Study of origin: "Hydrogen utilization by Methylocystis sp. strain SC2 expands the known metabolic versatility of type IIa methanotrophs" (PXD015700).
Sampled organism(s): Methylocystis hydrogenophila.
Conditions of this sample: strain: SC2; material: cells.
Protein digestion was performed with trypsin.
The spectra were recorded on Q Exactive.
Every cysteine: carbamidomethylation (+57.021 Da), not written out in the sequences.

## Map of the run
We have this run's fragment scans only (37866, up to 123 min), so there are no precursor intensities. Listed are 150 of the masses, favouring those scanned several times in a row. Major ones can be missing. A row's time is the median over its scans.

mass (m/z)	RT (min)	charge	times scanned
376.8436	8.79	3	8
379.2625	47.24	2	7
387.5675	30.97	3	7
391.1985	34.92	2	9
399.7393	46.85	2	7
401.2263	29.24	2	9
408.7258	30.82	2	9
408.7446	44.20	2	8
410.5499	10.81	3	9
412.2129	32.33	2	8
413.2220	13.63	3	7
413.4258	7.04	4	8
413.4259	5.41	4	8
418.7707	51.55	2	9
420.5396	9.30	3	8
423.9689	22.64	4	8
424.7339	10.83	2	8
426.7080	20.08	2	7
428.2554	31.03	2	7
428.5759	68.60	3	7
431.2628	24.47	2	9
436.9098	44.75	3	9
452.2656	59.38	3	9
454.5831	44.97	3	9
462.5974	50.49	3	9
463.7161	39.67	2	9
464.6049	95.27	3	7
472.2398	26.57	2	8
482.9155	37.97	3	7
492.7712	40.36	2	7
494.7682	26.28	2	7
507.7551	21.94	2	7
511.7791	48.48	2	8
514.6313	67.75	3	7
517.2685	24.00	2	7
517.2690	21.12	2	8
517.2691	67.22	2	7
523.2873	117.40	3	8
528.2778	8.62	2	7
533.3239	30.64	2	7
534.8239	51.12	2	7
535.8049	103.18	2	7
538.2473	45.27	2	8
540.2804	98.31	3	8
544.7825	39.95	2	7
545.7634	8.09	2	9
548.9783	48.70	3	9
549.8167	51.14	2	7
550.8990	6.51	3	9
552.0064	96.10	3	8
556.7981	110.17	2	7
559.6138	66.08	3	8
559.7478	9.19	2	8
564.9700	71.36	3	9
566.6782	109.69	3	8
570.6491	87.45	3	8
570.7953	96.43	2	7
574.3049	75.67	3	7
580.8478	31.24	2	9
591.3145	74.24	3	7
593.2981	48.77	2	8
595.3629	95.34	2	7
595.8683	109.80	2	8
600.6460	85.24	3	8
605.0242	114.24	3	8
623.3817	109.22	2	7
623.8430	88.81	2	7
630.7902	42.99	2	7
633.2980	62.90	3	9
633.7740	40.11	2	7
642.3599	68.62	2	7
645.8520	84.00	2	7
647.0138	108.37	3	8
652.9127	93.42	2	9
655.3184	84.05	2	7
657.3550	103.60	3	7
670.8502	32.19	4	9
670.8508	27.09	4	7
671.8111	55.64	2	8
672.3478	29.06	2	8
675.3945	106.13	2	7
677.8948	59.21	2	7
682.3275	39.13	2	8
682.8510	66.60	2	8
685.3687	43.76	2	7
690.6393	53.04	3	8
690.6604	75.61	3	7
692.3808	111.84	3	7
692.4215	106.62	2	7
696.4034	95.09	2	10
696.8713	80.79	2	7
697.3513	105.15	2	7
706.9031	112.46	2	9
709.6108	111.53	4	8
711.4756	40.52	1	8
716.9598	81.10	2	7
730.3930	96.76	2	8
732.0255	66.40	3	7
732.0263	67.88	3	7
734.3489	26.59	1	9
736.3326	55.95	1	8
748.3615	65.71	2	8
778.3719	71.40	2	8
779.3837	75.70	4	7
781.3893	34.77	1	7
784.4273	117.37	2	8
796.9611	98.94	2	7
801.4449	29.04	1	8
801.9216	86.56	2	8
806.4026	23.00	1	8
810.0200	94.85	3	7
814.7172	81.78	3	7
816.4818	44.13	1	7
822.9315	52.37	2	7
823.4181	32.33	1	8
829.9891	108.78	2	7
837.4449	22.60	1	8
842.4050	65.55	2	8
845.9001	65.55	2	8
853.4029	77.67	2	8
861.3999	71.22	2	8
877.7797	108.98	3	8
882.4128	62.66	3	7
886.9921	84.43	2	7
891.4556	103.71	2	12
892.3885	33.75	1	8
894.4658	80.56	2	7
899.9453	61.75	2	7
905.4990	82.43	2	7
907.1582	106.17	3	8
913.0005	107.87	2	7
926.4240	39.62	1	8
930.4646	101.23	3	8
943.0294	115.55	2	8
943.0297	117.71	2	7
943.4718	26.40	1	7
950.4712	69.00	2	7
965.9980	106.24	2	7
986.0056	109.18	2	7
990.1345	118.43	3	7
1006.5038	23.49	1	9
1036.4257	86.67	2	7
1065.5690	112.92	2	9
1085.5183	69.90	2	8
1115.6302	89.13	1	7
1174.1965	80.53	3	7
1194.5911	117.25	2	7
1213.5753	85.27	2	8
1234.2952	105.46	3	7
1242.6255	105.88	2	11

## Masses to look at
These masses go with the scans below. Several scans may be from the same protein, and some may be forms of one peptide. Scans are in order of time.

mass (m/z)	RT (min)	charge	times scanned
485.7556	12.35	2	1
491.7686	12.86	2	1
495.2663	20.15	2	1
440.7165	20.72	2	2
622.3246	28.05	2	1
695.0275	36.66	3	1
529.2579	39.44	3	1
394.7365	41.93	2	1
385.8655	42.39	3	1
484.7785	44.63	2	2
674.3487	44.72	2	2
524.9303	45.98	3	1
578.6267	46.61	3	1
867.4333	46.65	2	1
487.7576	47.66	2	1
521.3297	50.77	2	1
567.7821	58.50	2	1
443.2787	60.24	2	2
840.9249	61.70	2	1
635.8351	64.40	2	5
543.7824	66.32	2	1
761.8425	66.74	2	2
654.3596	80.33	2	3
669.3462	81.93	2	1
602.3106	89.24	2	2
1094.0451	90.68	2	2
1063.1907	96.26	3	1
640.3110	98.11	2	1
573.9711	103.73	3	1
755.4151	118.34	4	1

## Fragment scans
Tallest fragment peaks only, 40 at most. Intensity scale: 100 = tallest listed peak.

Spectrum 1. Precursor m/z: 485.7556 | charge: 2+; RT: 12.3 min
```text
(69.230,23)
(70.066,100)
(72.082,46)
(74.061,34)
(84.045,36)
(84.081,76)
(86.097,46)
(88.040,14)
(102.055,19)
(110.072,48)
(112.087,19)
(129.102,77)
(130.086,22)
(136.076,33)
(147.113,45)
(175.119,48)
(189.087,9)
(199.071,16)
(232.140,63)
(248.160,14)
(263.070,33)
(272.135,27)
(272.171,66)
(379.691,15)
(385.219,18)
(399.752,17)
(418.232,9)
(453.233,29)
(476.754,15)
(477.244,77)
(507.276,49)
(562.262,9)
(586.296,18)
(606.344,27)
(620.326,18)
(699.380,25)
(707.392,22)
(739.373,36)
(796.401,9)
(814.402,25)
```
Best match: RDLPQEGR - 99%
Source protein: Cytochrome D ubiquinol oxidase subunit I (EHO51_13775, A0A3G8M7G9, Methylocystis rosea)
Identified fragments: 70.066 P immonium, 84.045 E-H2O immonium, 86.097 L/I immonium, 88.040 D immonium, 102.055 E immonium, 112.087 R-NH3 immonium, 175.119 y1, 232.140 y2, 272.135 b2, 385.219 b3, 476.754 p-H2O²⁺, 477.244 p-NH3²⁺, 586.296 y5, 699.380 y6, 739.373 b6, 796.401 b7, 814.402 y7

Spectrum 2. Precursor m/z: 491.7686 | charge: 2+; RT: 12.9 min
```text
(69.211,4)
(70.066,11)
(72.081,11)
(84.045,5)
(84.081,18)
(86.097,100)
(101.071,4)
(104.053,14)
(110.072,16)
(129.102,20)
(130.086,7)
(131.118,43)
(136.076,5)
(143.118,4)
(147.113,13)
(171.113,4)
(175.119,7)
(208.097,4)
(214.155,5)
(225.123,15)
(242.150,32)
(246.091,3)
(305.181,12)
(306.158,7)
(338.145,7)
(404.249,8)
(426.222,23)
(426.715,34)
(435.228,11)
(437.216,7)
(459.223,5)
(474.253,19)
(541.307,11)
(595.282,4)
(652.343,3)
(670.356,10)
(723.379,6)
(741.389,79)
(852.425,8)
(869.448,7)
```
Best match: LQAEHVGTK - 99%
Source protein: Thioredoxin reductase (trxB, A0A3G8M4D4, Methylocystis rosea)
Identified fragments: 72.081 V immonium, 84.045 E-H2O immonium, 84.081 K-NH3 immonium, 86.097 L/I immonium, 101.071 Q immonium, 110.072 H immonium, 129.102 y1-H2O, 130.086 y1-NH3, 147.113 y1, 214.155 a2, 225.123 b2-NH3, 242.150 b2, 305.181 y3, 338.145 int(AEH), 404.249 y4, 426.222 y8-H2O²⁺, 426.715 y8-NH3²⁺, 435.228 y8²⁺, 437.216 int(AEHV), 541.307 y5, 652.343 y6-H2O, 670.356 y6, 723.379 y7-H2O, 741.389 y7, 852.425 y8-NH3, 869.448 y8

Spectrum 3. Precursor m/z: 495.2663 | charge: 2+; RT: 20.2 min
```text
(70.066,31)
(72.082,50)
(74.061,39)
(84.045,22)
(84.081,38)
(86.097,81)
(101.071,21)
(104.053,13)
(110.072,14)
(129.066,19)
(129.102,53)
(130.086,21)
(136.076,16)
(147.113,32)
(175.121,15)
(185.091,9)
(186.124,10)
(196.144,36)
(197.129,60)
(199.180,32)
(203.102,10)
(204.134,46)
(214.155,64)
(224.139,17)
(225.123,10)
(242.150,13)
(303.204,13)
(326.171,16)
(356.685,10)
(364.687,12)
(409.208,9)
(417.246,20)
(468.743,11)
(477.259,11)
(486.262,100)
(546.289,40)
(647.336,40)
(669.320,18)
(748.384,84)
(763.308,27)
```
Best match: QITTENVGK - 99%
Source protein: PQQ-dependent dehydrogenase, methanol/ethanol family (EHO51_13105, A0A3G8M8R4, Methylocystis rosea)
Identified fragments: 72.082 V immonium, 74.061 T immonium, 84.045 E-H2O immonium, 84.081 K-NH3 immonium, 86.097 L/I immonium, 101.071 a1, 129.102 y1-H2O, 130.086 y1-NH3, 147.113 y1, 185.091 int(TT-H2O), 186.124 y2-H2O, 203.102 int(TT), 204.134 y2, 214.155 a2, 224.139 b2-H2O, 225.123 b2-NH3, 242.150 b2, 303.204 y3, 326.171 b3-NH3, 417.246 y4, 486.262 p-H2O²⁺, 546.289 y5, 647.336 y6, 669.320 b6-H2O, 748.384 y7

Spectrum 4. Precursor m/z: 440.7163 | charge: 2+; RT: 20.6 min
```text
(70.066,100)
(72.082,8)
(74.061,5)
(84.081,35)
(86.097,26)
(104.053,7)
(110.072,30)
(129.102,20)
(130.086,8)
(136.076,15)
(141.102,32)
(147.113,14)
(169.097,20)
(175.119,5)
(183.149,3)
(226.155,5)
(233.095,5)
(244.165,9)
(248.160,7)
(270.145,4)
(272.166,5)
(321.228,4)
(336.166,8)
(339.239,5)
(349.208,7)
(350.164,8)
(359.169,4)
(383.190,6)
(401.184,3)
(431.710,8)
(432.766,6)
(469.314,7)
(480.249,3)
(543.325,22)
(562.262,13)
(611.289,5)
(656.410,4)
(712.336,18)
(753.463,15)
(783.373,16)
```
Best match: PATMMTTK - 99%
Source protein: Formaldehyde-activating enzyme domain-containing protein (LMG27198_12720, A0A9W6GSY5, Methylocystis echinoides)
Identified fragments: 70.066 P immonium, 74.061 T immonium, 84.081 K-NH3 immonium, 104.053 M immonium, 129.102 y1-H2O, 130.086 y1-NH3, 141.102 a2, 147.113 y1, 169.097 b2, 233.095 int(TM), 248.160 y2, 270.145 b3, 349.208 y3, 401.184 b4, 431.710 p-H2O²⁺, 480.249 y4, 611.289 y5, 712.336 y6, 783.373 y7

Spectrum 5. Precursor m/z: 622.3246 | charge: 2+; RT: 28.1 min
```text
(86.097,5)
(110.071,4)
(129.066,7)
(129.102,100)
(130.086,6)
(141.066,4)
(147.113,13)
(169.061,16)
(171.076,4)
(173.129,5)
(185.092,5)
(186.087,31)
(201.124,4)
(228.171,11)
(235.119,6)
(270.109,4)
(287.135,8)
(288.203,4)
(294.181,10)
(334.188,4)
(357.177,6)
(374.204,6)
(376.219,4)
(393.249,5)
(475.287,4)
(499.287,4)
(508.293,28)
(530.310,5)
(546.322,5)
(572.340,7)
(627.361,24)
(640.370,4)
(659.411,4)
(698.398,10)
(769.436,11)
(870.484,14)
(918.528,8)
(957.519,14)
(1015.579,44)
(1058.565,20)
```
Best match: GQTSTAAPHVFK - 99%
Source protein: PQQ-dependent dehydrogenase, methanol/ethanol family (EHO51_13105, A0A3G8M8R4, Methylocystis rosea)
Identified fragments: 110.071 H immonium, 129.102 y1-H2O, 130.086 y1-NH3, 147.113 y1, 169.061 b2-NH3, 186.087 b2, 235.119 int(PH), 270.109 b3-NH3, 287.135 b3, 294.181 y2, 334.188 int(PHV), 393.249 y3, 530.310 y4, 627.361 y5, 698.398 y6, 769.436 y7, 870.484 y8, 957.519 y9, 1058.565 y10
Likely also present: VKPSATIAVTQK (2+), giving 228.171 b2, 376.219 y3, 475.287 y4, 546.322 y5, 659.411 y6, 918.528 y9, 1015.579 y10

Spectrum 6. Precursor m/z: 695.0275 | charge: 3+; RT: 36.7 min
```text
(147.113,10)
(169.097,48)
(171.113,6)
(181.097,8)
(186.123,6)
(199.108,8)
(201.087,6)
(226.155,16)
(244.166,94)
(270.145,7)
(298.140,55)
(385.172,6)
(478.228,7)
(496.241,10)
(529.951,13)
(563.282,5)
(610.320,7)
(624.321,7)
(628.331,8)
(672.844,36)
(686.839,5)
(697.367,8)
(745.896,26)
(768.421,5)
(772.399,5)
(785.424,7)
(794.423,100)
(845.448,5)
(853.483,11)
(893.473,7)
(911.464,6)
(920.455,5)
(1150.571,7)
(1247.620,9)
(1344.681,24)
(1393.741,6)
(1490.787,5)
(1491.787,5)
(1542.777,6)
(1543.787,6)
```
Best match: unidentified

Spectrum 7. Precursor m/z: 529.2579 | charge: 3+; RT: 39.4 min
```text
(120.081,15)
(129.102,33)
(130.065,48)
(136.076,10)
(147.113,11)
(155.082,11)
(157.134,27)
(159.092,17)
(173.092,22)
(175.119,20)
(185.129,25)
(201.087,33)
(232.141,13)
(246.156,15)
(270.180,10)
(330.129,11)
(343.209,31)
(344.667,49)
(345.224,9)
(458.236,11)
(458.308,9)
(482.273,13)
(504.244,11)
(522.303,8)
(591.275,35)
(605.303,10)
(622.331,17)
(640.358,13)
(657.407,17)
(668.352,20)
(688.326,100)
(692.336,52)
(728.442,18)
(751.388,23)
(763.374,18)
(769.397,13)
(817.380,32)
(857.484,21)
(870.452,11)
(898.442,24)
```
Best match: ERPVWTEPSEEAR - 99%
Source protein: Cytochrome D ubiquinol oxidase subunit I (EHO51_13775, A0A3G8M7G9, Methylocystis rosea)
Identified fragments: 159.092 W immonium, 175.119 y1, 246.156 y2, 344.667 y6²⁺, 482.273 b4, 504.244 y4, 591.275 y5, 640.358 a5, 668.352 b5, 688.326 y6, 751.388 b6-H2O, 769.397 b6, 870.452 a7, 898.442 b7
Likely also present: AEEAQALIGR (2+), giving 201.087 b2, 232.141 y2, 330.129 b3, 345.224 y3, 458.308 y4, 657.407 y6, 728.442 y7, 857.484 y8

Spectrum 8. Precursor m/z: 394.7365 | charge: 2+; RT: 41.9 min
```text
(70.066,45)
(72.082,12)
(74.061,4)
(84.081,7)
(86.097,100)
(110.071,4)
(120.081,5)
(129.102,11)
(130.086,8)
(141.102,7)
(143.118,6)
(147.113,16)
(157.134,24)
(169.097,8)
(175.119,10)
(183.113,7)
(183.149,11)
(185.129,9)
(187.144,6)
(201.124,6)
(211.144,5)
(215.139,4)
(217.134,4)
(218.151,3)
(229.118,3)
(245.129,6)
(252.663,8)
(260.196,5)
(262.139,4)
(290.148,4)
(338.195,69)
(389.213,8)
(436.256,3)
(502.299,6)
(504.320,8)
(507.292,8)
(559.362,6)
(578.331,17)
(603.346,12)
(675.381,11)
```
Best match: LPAAFAAK - 99%
Source protein: L,D-transpeptidase family protein (F7D13_09025, A0ABX6ELH0, Methylocystis rosea)
Identified fragments: 70.066 P immonium, 84.081 K-NH3 immonium, 86.097 L/I immonium, 120.081 F immonium, 129.102 y1-H2O, 130.086 y1-NH3, 141.102 int(PA-CO), 147.113 y1, 169.097 int(PA), 183.149 a2, 201.124 y2-NH3, 211.144 b2, 218.151 y2, 290.148 int(AAF), 338.195 y7²⁺, 436.256 y4, 507.292 y5, 578.331 y6, 675.381 y7

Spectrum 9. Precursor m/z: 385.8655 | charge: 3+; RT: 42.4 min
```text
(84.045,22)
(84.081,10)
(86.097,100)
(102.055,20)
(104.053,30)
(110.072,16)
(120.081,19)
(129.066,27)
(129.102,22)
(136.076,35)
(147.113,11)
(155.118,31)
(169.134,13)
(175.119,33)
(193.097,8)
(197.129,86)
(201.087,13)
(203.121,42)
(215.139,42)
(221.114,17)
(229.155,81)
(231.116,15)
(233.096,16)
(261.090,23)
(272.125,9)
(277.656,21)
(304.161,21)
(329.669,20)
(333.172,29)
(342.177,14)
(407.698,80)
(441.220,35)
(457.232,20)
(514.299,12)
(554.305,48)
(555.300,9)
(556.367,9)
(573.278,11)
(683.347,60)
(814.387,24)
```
Best match: EIVMELHER - 99%
Source protein: Cytochrome D ubiquinol oxidase subunit I (EHO51_13775, A0A3G8M7G9, Methylocystis rosea)
Identified fragments: 84.045 E-H2O immonium, 86.097 L/I immonium, 102.055 a1, 104.053 M immonium, 110.072 H immonium, 175.119 y1, 203.121 int(VM-CO), 215.139 a2, 221.114 y3²⁺, 231.116 int(VM), 233.096 int(ME-CO), 261.090 int(ME), 277.656 y4²⁺, 304.161 y2, 333.172 y5-H2O²⁺, 342.177 y5²⁺, 407.698 y6²⁺, 441.220 y3, 457.232 y7²⁺, 554.305 y4, 683.347 y5, 814.387 y6

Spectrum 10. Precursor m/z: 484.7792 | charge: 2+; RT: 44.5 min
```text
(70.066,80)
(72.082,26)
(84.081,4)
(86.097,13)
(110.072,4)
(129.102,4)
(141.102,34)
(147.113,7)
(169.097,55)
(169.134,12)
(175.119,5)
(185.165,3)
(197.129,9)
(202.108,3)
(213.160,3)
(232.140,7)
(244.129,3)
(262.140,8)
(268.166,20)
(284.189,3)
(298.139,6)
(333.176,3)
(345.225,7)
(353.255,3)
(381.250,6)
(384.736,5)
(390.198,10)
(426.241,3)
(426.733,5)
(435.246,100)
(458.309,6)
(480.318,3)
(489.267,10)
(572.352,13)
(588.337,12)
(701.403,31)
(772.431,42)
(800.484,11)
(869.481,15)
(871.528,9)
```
Best match: VPAENLIGR - 99%
Source protein: a variant or close relative of Acyl-CoA dehydrogenase (EHO51_11180, A0A3G8M5X9, Methylocystis rosea)
Identified fragments: 70.066 P immonium, 72.082 V immonium, 86.097 L/I immonium, 141.102 int(PA-CO), 169.097 int(PA), 169.134 a2, 175.119 y1, 197.129 b2, 232.140 y2, 268.166 b3, 298.139 int(PAE), 345.225 y3, 426.241 y8-H2O²⁺, 426.733 y8-NH3²⁺, 435.246 y8²⁺, 458.309 y4, 572.352 y5, 772.431 y7, 869.481 y8

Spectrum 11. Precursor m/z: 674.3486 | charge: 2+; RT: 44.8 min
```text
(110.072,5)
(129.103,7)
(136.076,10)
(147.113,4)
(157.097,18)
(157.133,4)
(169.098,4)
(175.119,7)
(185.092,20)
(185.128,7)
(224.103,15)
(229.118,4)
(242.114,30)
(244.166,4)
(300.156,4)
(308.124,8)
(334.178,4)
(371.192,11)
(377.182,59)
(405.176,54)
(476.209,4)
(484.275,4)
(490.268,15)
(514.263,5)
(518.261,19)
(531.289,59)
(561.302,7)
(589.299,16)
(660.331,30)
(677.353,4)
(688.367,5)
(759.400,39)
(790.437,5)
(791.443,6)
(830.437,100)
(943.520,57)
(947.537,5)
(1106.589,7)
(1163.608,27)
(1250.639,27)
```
Best match: PSGYIAVEPGTTR - 99%
Source protein: Thioredoxin reductase (trxB, A0A3G8M4D4, Methylocystis rosea)
Identified fragments: 136.076 Y immonium, 157.097 a2, 157.133 int(IA-CO), 175.119 y1, 185.092 b2, 185.128 int(IA), 224.103 b3-H2O, 229.118 int(VE), 242.114 b3, 300.156 int(AVE), 308.124 int(SGY), 334.178 int(GYI), 377.182 a4, 405.176 b4, 490.268 a5, 514.263 y5-NH3, 518.261 b5, 531.289 y5, 561.302 a6, 589.299 b6, 660.331 y6, 688.367 b7, 759.400 y7, 830.437 y8, 943.520 y9, 1106.589 y10, 1163.608 y11, 1250.639 y12

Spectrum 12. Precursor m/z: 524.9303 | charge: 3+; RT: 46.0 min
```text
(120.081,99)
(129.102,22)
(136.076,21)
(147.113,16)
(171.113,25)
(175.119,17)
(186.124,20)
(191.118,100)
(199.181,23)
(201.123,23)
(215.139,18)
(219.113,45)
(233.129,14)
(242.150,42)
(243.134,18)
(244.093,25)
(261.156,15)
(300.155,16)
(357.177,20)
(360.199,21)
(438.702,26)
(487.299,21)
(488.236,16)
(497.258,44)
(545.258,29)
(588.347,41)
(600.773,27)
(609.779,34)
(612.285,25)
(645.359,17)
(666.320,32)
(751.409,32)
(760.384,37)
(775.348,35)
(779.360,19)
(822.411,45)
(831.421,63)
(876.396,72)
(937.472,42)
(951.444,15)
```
Best match: unassigned

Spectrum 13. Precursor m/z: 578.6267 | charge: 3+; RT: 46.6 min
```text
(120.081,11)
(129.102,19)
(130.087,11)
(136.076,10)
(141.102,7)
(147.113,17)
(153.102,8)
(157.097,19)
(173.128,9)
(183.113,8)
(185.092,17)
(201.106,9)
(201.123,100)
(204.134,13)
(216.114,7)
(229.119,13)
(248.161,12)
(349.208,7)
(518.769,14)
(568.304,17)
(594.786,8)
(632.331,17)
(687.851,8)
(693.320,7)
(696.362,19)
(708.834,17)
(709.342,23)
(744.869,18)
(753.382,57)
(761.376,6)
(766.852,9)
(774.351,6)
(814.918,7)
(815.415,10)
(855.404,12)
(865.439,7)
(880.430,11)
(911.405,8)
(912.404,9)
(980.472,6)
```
Relative to scan 4, this peptide measures about 853.44 Da heavier. Recurring here: scan 4's y1, y2 and y3.
Best match: DLNQQVRPATMMTTK - 99%
Source protein: Formaldehyde-activating enzyme domain-containing protein (LMG27198_12720, A0A9W6GSY5, Methylocystis echinoides)
Identified fragments: 129.102 y1-H2O, 130.087 y1-NH3, 147.113 y1, 201.123 a2, 229.119 b2, 248.161 y2, 349.208 y3, 518.769 y9²⁺, 568.304 y10²⁺, 632.331 y11²⁺, 687.851 y12-NH3²⁺, 696.362 y12²⁺, 744.869 y13-NH3²⁺, 753.382 y13²⁺, 880.430 y8

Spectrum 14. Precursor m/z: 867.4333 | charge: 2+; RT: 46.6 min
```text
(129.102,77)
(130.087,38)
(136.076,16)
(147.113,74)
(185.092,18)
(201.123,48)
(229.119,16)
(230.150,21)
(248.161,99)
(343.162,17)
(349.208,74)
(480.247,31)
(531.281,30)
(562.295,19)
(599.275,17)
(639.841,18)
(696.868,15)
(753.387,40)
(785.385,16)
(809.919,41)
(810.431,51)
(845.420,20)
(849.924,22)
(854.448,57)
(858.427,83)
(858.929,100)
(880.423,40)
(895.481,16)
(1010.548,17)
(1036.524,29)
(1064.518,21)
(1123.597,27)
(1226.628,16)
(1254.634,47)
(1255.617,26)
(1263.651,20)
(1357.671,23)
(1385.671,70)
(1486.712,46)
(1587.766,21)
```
Same neutral mass as scan 13, in a different charge state and at about the same time. Shared peaks include scan 13's b2, y1, y2, y3, y8 and y13²⁺.
Best match: DLNQQVRPATMMTTK - 99%
Source protein: Formaldehyde-activating enzyme domain-containing protein (LMG27198_12720, A0A9W6GSY5, Methylocystis echinoides)
Identified fragments: 129.102 y1-H2O, 130.087 y1-NH3, 147.113 y1, 201.123 a2, 229.119 b2, 230.150 y2-H2O, 248.161 y2, 343.162 b3, 349.208 y3, 480.247 y4, 562.295 b10²⁺, 599.275 b5, 753.387 y13²⁺, 785.385 b14-H2O²⁺, 809.919 y14²⁺, 854.448 b7, 858.427 p-H2O²⁺, 858.929 p-NH3²⁺, 880.423 y8, 1036.524 y9, 1123.597 b10, 1226.628 a11, 1254.634 b11, 1263.651 y11, 1357.671 a12, 1385.671 b12, 1486.712 b13, 1587.766 b14

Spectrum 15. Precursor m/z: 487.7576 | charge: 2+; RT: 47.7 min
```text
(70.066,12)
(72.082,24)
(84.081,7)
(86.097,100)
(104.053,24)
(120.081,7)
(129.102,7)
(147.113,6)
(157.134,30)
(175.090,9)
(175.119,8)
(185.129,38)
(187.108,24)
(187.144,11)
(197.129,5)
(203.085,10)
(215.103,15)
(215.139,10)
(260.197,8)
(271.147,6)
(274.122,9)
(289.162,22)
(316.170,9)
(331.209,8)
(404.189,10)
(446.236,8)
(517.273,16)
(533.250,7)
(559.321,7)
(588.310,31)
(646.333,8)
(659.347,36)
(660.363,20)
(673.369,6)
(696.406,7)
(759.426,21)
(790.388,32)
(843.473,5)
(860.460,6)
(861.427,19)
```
Best match: IAMAALDGGR - 99%
Source protein: Acyl-CoA dehydrogenase (EHO51_11180, A0A3G8M5X9, Methylocystis rosea)
Identified fragments: 86.097 L/I immonium, 104.053 M immonium, 157.134 a2, 175.090 int(AM-CO), 175.119 y1, 185.129 b2, 203.085 int(AM), 274.122 int(AMA), 289.162 y3, 316.170 b3, 404.189 y4, 517.273 y5, 588.310 y6, 659.347 y7, 790.388 y8, 861.427 y9

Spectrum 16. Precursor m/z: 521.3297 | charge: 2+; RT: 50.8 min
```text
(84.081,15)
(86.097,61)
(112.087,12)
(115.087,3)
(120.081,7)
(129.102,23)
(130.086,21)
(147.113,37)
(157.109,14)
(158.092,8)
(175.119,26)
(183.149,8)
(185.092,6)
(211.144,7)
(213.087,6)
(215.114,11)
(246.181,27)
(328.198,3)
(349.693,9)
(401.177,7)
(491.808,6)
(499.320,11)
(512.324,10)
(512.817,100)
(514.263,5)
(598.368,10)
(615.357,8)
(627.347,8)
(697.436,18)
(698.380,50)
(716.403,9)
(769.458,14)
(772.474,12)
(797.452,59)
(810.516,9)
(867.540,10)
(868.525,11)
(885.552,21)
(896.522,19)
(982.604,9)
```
Best match: RITLNVIGR - 99%
Source protein: Methanobactin (mbnA, A0ABX6EI62, Methylocystis rosea)
Identified fragments: 86.097 L/I immonium, 112.087 R-NH3 immonium, 157.109 y1-H2O, 158.092 y1-NH3, 175.119 y1, 215.114 y2-NH3, 328.198 y3-NH3, 512.324 p-H2O²⁺, 512.817 p-NH3²⁺, 598.368 b5, 697.436 b6, 772.474 y7, 810.516 b7, 867.540 b8, 868.525 y8-NH3, 885.552 y8
Likely also present: REDILAVVK (2+), giving 147.113 y1, 246.181 y2, 401.177 b3, 514.263 b4, 627.347 b5, 698.380 b6, 797.452 b7, 896.522 b8

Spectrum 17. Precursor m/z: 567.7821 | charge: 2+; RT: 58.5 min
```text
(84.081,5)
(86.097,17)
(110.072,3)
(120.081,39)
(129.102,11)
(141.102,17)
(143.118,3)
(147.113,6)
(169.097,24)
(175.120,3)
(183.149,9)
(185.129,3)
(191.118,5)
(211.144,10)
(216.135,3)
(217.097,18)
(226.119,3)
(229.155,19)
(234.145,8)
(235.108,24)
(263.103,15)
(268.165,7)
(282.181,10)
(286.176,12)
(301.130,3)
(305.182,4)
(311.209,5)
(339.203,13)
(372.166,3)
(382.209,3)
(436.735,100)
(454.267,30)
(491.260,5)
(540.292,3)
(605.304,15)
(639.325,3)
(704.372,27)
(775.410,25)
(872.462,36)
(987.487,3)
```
Best match: FDPAVNWASK - 99%
Source protein: PQQ-dependent dehydrogenase, methanol/ethanol family (EHO51_13105, A0A3G8M8R4, Methylocystis rosea)
Identified fragments: 84.081 K-NH3 immonium, 120.081 F immonium, 129.102 y1-H2O, 141.102 int(PA-CO), 147.113 y1, 169.097 int(PA), 216.135 y2-H2O, 234.145 y2, 235.108 a2, 263.103 b2, 268.165 int(PAV), 301.130 int(NW), 305.182 y3, 372.166 int(NWA), 382.209 int(PAVN), 436.735 y8²⁺, 491.260 y4, 605.304 y5, 639.325 int(PAVNWA), 704.372 y6, 775.410 y7, 872.462 y8, 987.487 y9

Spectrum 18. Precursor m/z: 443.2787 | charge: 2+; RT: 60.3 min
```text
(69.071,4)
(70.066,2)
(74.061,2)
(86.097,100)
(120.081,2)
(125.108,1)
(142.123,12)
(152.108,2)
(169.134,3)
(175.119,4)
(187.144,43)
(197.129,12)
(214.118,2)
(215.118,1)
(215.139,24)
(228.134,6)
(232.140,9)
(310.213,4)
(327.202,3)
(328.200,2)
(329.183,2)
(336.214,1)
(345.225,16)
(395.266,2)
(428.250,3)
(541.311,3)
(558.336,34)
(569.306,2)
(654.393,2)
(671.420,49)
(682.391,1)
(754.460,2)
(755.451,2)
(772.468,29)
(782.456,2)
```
Best match: ITLNVIGR - 99%
Source protein: Methanobactin (mbnA, A0ABX6EI62, Methylocystis rosea)
Identified fragments: 74.061 T immonium, 86.097 L/I immonium, 175.119 y1, 187.144 a2, 197.129 b2-H2O, 214.118 int(NV), 215.139 b2, 228.134 int(LN), 232.140 y2, 310.213 b3-H2O, 327.202 int(LNV), 328.200 y3-NH3, 329.183 int(TLN), 336.214 y6²⁺, 345.225 y3, 428.250 int(TLNV), 541.311 y5-NH3, 558.336 y5, 654.393 y6-NH3, 671.420 y6, 754.460 y7-H2O, 772.468 y7

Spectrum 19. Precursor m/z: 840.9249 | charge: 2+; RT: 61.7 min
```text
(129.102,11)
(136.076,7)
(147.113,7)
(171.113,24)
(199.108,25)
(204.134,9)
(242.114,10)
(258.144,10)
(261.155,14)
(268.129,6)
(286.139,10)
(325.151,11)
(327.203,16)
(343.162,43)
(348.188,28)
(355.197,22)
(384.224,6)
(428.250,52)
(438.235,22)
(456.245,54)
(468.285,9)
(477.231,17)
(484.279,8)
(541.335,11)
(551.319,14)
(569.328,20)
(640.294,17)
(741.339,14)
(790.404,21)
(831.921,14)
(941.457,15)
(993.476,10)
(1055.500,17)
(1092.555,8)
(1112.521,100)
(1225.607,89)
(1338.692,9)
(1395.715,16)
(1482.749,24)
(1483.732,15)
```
Best match: TPSGIIGNVTTYESGGK - 99%
Source protein: PQQ-dependent dehydrogenase, methanol/ethanol family (EHO51_13105, A0A3G8M8R4, Methylocystis rosea)
Identified fragments: 129.102 y1-H2O, 136.076 Y immonium, 147.113 y1, 171.113 a2, 199.108 b2, 204.134 y2, 242.114 int(PSG), 258.144 a3, 261.155 y3, 268.129 b3-H2O, 286.139 b3, 325.151 b4-H2O, 343.162 b4, 348.188 y4, 355.197 int(PSGI), 384.224 int(IGNV), 428.250 a5, 438.235 b5-H2O, 456.245 b5, 468.285 int(PSGII), 477.231 y5, 541.335 a6, 551.319 b6-H2O, 569.328 b6, 640.294 y6, 741.339 y7, 790.404 y16²⁺, 831.921 p-H2O²⁺, 941.457 y9, 1055.500 y10, 1112.521 y11, 1225.607 y12, 1338.692 y13, 1395.715 y14, 1482.749 y15

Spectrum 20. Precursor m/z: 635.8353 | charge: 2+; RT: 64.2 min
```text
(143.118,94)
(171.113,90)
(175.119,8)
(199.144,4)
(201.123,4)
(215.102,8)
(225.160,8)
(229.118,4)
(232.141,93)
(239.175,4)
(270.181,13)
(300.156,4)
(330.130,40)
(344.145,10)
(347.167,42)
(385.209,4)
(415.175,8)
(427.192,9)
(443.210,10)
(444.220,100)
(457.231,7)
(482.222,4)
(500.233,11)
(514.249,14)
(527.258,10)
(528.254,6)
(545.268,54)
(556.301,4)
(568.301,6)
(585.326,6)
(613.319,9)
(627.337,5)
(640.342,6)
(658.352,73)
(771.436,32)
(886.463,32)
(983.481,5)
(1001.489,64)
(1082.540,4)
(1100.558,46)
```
Best match: no peptide assigned

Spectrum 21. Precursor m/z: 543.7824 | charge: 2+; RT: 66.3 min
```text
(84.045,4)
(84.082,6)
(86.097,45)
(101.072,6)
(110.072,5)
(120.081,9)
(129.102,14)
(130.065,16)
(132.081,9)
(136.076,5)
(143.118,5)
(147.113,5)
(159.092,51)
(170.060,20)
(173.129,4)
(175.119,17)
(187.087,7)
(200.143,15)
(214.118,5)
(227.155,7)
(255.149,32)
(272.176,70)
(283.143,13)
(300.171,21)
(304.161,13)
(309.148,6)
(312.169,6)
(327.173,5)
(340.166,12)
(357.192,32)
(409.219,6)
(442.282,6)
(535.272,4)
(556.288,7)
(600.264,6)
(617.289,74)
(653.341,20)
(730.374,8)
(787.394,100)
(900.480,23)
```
Best match: WLGLPSEER - 99%
Source protein: a variant or close relative of Thioredoxin reductase (trxB, A0A3G8M4D4, Methylocystis rosea)
Identified fragments: 84.045 E-H2O immonium, 86.097 L/I immonium, 159.092 W immonium, 175.119 y1, 272.176 a2, 300.171 b2, 304.161 y2, 309.148 y5²⁺, 357.192 b3, 535.272 p-NH3²⁺, 600.264 y5-NH3, 617.289 y5, 730.374 y6, 787.394 y7, 900.480 y8

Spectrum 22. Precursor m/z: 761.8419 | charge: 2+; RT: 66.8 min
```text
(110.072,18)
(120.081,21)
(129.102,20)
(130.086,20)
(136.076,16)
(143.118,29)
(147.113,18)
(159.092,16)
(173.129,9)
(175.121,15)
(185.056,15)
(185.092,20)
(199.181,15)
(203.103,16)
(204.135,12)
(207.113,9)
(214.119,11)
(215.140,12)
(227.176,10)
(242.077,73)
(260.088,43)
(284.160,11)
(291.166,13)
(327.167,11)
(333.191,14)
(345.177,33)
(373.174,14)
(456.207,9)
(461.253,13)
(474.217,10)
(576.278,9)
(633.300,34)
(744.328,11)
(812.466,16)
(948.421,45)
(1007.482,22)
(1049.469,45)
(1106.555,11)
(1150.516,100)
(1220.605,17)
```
Best match: DSGITTWEGDQWK - 99%
Source protein: PQQ-dependent dehydrogenase, methanol/ethanol family (EHO51_13105, A0A3G8M8R4, Methylocystis rosea)
Identified fragments: 129.102 y1-H2O, 130.086 y1-NH3, 147.113 y1, 159.092 W immonium, 185.056 b2-H2O, 185.092 int(TT-H2O), 203.103 int(TT), 215.140 int(IT), 242.077 b3-H2O, 260.088 b3, 333.191 y2, 345.177 a4, 373.174 b4, 456.207 b5-H2O, 461.253 y3, 474.217 b5, 576.278 y4, 633.300 y5, 744.328 y6-H2O, 948.421 y7, 1049.469 y8, 1150.516 y9

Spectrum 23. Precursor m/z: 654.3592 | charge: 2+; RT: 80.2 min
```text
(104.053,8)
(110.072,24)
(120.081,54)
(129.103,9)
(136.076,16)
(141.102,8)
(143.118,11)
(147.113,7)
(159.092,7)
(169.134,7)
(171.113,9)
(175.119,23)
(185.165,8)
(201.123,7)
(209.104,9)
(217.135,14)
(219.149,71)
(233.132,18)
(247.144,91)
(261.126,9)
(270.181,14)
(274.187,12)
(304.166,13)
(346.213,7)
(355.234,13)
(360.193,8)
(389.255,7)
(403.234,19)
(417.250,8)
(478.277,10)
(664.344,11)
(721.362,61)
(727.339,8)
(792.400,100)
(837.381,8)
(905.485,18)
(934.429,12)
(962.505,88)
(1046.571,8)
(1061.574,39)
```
Best match: VFVGIAGGEFGVR - 99%
Source protein: PQQ-dependent dehydrogenase, methanol/ethanol family (EHO51_13105, A0A3G8M8R4, Methylocystis rosea)
Identified fragments: 120.081 F immonium, 143.118 int(GI-CO), 171.113 int(GI), 175.119 y1, 219.149 a2, 247.144 b2, 270.181 int(VGI), 274.187 y2, 304.166 int(FVG), 346.213 b3, 403.234 b4, 417.250 int(FVGI), 478.277 y4, 664.344 y6, 721.362 y7, 792.400 y8, 905.485 y9, 962.505 y10, 1061.574 y11

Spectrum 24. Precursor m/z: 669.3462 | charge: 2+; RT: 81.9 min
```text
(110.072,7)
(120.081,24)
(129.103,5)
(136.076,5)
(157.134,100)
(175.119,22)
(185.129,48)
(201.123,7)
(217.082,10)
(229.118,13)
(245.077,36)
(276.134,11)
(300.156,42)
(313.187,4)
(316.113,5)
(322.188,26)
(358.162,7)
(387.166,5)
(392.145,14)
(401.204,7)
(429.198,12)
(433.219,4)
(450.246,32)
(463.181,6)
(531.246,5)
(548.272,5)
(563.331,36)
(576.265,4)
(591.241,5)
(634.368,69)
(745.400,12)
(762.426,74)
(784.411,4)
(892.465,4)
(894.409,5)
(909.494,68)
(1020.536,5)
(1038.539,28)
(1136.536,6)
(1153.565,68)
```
Best match: ALDEFQALQFR - 99%
Source protein: Acyl-CoA dehydrogenase (EHO51_11180, A0A3G8M5X9, Methylocystis rosea)
Identified fragments: 120.081 F immonium, 157.134 a2, 175.119 y1, 185.129 b2, 201.123 int(LD-CO), 217.082 int(DE-CO), 229.118 int(LD), 245.077 int(DE), 276.134 int(FQ), 300.156 b3, 313.187 int(QAL), 322.188 y2, 358.162 int(LDE), 392.145 int(DEF), 401.204 a4, 429.198 b4, 433.219 y3-NH3, 450.246 y3, 548.272 a5, 563.331 y4, 576.265 b5, 634.368 y5, 745.400 y6-NH3, 762.426 y6, 892.465 y7-NH3, 909.494 y7, 1020.536 y8-H2O, 1038.539 y8, 1136.536 y9-NH3, 1153.565 y9

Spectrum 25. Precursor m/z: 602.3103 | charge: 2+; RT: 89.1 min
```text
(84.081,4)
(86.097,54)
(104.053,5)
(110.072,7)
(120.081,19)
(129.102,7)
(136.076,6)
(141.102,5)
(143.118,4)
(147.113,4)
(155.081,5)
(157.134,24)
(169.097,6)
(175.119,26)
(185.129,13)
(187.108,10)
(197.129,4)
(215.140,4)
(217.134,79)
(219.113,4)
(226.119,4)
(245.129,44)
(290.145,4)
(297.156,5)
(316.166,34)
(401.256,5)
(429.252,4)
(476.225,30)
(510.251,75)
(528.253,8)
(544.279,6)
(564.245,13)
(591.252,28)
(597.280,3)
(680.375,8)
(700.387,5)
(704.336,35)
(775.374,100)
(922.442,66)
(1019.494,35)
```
Best match: LAPFALDWDR - 99%
Source protein: Acyl-CoA dehydrogenase (EHO51_11180, A0A3G8M5X9, Methylocystis rosea)
Identified fragments: 86.097 L/I immonium, 120.081 F immonium, 141.102 int(AP-CO), 157.134 a2, 169.097 int(AP), 175.119 y1, 185.129 b2, 217.134 int(PF-CO), 219.113 int(FA), 245.129 int(PF), 290.145 y2, 316.166 int(APF), 401.256 a4, 429.252 b4, 476.225 y3, 510.251 y8²⁺, 544.279 int(PFALD), 591.252 y4, 704.336 y5, 775.374 y6, 922.442 y7, 1019.494 y8

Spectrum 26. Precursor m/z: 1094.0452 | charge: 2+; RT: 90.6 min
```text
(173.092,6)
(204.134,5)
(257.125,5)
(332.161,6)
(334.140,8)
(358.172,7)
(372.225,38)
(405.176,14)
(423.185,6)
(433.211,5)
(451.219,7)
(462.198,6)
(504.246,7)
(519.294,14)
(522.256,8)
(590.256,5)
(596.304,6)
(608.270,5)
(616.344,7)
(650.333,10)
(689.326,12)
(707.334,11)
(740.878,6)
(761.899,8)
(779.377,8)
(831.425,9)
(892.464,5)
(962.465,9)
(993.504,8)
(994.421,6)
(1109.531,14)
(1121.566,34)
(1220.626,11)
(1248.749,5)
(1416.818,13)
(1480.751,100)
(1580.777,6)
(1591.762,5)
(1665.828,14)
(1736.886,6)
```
Best match: VSYTAGQPYVGATLEMFPAGK - 99%
Source protein: PQQ-dependent dehydrogenase, methanol/ethanol family (EHO51_13105, A0A3G8M8R4, Methylocystis rosea)
Identified fragments: 173.092 int(TA), 204.134 y2, 257.125 int(AGQ), 332.161 b3-H2O, 358.172 int(TAGQ), 372.225 y4, 423.185 int(SYTA), 433.211 b4-H2O, 451.219 b4, 504.246 b5-H2O, 519.294 y5, 522.256 b5, 650.333 y6, 689.326 b7-H2O, 707.334 b7, 740.878 y14²⁺, 779.377 y7, 892.464 y8, 993.504 y9, 1121.566 y11, 1220.626 y12, 1480.751 y14, 1665.828 y16

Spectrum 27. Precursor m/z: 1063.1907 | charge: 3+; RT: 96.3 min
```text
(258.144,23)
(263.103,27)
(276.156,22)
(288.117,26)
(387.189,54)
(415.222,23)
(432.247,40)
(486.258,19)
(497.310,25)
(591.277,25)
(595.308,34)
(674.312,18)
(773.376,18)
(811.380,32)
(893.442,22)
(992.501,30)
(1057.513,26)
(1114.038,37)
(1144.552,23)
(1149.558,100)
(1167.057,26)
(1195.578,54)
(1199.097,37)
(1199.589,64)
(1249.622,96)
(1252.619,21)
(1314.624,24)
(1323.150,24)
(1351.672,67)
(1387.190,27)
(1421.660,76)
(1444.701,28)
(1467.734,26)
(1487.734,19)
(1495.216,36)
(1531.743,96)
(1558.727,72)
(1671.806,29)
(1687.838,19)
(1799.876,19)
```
Best match: VVTDAGFTVANEALQLHGGYGYLSEYGVEK - 99%
Source protein: Acyl-CoA dehydrogenase (EHO51_11180, A0A3G8M5X9, Methylocystis rosea)
Identified fragments: 258.144 y2-H2O, 276.156 y2, 387.189 int(VTDA), 415.222 b4, 432.247 y4, 486.258 b5, 595.308 y5, 674.312 y12-NH3²⁺, 773.376 b8-H2O, 811.380 y7, 992.501 y18²⁺, 1057.513 p-NH3³⁺, 1114.038 y20²⁺, 1144.552 y10, 1149.558 y21²⁺, 1199.097 y22²⁺, 1199.589 y22²⁺ 13C, 1249.622 y23²⁺, 1314.624 y24-NH3²⁺, 1323.150 y24²⁺, 1351.672 y25²⁺, 1387.190 y26²⁺, 1421.660 y13, 1444.701 y27²⁺, 1495.216 y28²⁺, 1558.727 y14, 1671.806 y15, 1799.876 y16

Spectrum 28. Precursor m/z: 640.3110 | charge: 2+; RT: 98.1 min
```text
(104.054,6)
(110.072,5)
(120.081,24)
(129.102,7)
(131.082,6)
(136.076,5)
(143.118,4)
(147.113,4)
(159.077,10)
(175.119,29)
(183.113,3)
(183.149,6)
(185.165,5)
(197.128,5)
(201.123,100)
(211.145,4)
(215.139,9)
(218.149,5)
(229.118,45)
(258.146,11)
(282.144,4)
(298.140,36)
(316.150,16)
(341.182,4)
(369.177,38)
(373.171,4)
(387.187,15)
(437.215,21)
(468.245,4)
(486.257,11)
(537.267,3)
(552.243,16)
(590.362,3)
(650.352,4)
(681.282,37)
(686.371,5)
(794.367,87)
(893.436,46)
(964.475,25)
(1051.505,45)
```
Best match: DLSAVLEDFDR - 99%
Source protein: Cytochrome D ubiquinol oxidase subunit I (EHO51_13775, A0A3G8M7G9, Methylocystis rosea)
Identified fragments: 120.081 F immonium, 131.082 int(SA-CO), 159.077 int(SA), 175.119 y1, 201.123 a2, 229.118 b2, 258.146 int(SAV), 298.140 b3-H2O, 316.150 b3, 369.177 b4-H2O, 387.187 b4, 437.215 y3, 468.245 b5-H2O, 486.257 b5, 552.243 y4, 681.282 y5, 794.367 y6, 893.436 y7, 964.475 y8, 1051.505 y9

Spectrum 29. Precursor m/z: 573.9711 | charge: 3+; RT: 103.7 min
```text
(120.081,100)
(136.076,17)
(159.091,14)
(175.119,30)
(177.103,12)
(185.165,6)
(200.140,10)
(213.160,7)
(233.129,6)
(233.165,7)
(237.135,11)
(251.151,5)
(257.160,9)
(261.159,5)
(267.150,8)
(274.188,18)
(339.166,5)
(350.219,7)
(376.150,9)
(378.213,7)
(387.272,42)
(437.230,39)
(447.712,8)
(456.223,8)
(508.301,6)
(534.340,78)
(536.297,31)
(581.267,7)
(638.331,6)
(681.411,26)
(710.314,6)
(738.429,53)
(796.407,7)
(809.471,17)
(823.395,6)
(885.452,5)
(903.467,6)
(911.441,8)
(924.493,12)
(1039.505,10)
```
Best match: WLHVPYDAGFFLVR - 99%
Source protein: Cytochrome D ubiquinol oxidase subunit I (EHO51_13775, A0A3G8M7G9, Methylocystis rosea)
Identified fragments: 120.081 F immonium, 136.076 Y immonium, 159.091 W immonium, 175.119 y1, 185.165 int(LV-CO), 213.160 int(LV), 233.165 int(FL-CO), 237.135 int(HV), 251.151 int(LH), 257.160 y2-NH3, 261.159 int(FL), 274.188 y2, 350.219 int(LHV), 376.150 int(PYD), 387.272 y3, 437.230 b3, 456.223 b7²⁺, 508.301 a4, 534.340 y4, 536.297 b4, 681.411 y5, 738.429 y6, 796.407 b6, 809.471 y7, 911.441 b7, 924.493 y8, 1039.505 b9

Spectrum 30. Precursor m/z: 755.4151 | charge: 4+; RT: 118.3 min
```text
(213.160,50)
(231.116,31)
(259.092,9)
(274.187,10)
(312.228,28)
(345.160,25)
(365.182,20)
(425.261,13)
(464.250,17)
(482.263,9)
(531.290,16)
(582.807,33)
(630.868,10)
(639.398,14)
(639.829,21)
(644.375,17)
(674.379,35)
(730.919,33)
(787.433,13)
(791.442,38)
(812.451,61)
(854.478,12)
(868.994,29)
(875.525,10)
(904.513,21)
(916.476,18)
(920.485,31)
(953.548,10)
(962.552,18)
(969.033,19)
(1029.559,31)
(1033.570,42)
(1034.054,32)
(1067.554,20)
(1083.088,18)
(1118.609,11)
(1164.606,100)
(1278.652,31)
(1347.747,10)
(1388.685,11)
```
Best match: VLVVGGGNSAVEEALYLSNLASHVTIIHR - 99%
Source protein: Thioredoxin reductase (trxB, A0A3G8M4D4, Methylocystis rosea)
Identified fragments: 213.160 b2, 259.092 int(EE), 312.228 b3, 425.261 y3, 630.868 y11²⁺, 639.398 y5, 674.379 y12²⁺, 730.919 y13²⁺, 812.451 y14²⁺, 854.478 b10, 868.994 y15²⁺, 875.525 y7, 904.513 y16²⁺, 953.548 b11, 962.552 y8, 969.033 y17²⁺, 1083.088 y19²⁺, 1118.609 y20²⁺, 1347.747 y12
Likely also present: MVNPFQFLQEVR (2+), giving 231.116 b2, 274.187 y2, 345.160 b3, 531.290 y4, 644.375 y5, 791.442 y6

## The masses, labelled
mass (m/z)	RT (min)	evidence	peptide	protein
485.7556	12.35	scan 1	RDLPQEGR	Cytochrome D ubiquinol oxidase subunit I (A0A3G8M7G9)
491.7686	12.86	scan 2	LQAEHVGTK	trxB
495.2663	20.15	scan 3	QITTENVGK	PQQ-dependent dehydrogenase, methanol/ethanol family (A0A3G8M8R4)
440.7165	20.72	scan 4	PATMMTTK	Formaldehyde-activating enzyme domain-containing protein (A0A9W6GSY5)
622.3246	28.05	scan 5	GQTSTAAPHVFK	PQQ-dependent dehydrogenase, methanol/ethanol family (A0A3G8M8R4)
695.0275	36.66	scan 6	not assigned	-
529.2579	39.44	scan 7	ERPVWTEPSEEAR	Cytochrome D ubiquinol oxidase subunit I (A0A3G8M7G9)
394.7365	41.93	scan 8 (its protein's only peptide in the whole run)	LPAAFAAK	L,D-transpeptidase family protein (A0ABX6ELH0) (rests on one peptide)
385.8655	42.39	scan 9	EIVMELHER	Cytochrome D ubiquinol oxidase subunit I (A0A3G8M7G9)
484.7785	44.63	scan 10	VPAENLIGR	a variant or close relative of Acyl-CoA dehydrogenase (A0A3G8M5X9)
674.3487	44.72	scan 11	PSGYIAVEPGTTR	trxB
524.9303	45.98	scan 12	not assigned	-
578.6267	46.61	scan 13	DLNQQVRPATMMTTK	Formaldehyde-activating enzyme domain-containing protein (A0A9W6GSY5)
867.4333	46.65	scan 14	DLNQQVRPATMMTTK	Formaldehyde-activating enzyme domain-containing protein (A0A9W6GSY5)
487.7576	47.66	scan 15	IAMAALDGGR	Acyl-CoA dehydrogenase (A0A3G8M5X9)
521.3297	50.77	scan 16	RITLNVIGR	mbnA
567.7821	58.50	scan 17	FDPAVNWASK	PQQ-dependent dehydrogenase, methanol/ethanol family (A0A3G8M8R4)
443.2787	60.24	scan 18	ITLNVIGR	mbnA
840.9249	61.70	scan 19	TPSGIIGNVTTYESGGK	PQQ-dependent dehydrogenase, methanol/ethanol family (A0A3G8M8R4)
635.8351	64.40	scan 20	not assigned	-
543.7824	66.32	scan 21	WLGLPSEER	a variant or close relative of trxB
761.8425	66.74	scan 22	DSGITTWEGDQWK	PQQ-dependent dehydrogenase, methanol/ethanol family (A0A3G8M8R4)
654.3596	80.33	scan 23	VFVGIAGGEFGVR	PQQ-dependent dehydrogenase, methanol/ethanol family (A0A3G8M8R4)
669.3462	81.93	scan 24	ALDEFQALQFR	Acyl-CoA dehydrogenase (A0A3G8M5X9)
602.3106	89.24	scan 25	LAPFALDWDR	Acyl-CoA dehydrogenase (A0A3G8M5X9)
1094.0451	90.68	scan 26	VSYTAGQPYVGATLEMFPAGK	PQQ-dependent dehydrogenase, methanol/ethanol family (A0A3G8M8R4)
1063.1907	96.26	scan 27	VVTDAGFTVANEALQLHGGYGYLSEYGVEK	Acyl-CoA dehydrogenase (A0A3G8M5X9)
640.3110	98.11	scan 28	DLSAVLEDFDR	Cytochrome D ubiquinol oxidase subunit I (A0A3G8M7G9)
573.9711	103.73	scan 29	WLHVPYDAGFFLVR	Cytochrome D ubiquinol oxidase subunit I (A0A3G8M7G9)
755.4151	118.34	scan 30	VLVVGGGNSAVEEALYLSNLASHVTIIHR	trxB

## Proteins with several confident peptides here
- Scans 1, 7, 9, 28 and 29: 5 peptides of Cytochrome D ubiquinol oxidase subunit I (EHO51_13775, A0A3G8M7G9, Methylocystis rosea). These scans cover residues 33-45, 50-68, 301-314 and 422-430 of its 498 residues.
- Scans 2, 11, 21 and 30: 4 peptides of Thioredoxin reductase (trxB, A0A3G8M4D4, Methylocystis rosea) or of its close relatives.
- Scans 3, 5, 17, 19, 22, 23 and 26: 7 peptides of PQQ-dependent dehydrogenase, methanol/ethanol family (EHO51_13105, A0A3G8M8R4, Methylocystis rosea). These scans cover residues 51-59, 170-181, 184-196, 239-251, 365-374, 445-465 and 532-548 of its 602 residues.
- Scans 4, 13 and 14: 2 peptides of Formaldehyde-activating enzyme domain-containing protein (LMG27198_12720, A0A9W6GSY5, Methylocystis echinoides). These scans cover residues 59-73 of its 180 residues.
- Scans 10, 15, 24, 25 and 27: 5 peptides of Acyl-CoA dehydrogenase (EHO51_11180, A0A3G8M5X9, Methylocystis rosea) or of its close relatives.
- Scans 16 and 18: 2 peptides of Methanobactin (mbnA, A0ABX6EI62, Methylocystis rosea). These scans cover residues 263-271 of its 285 residues.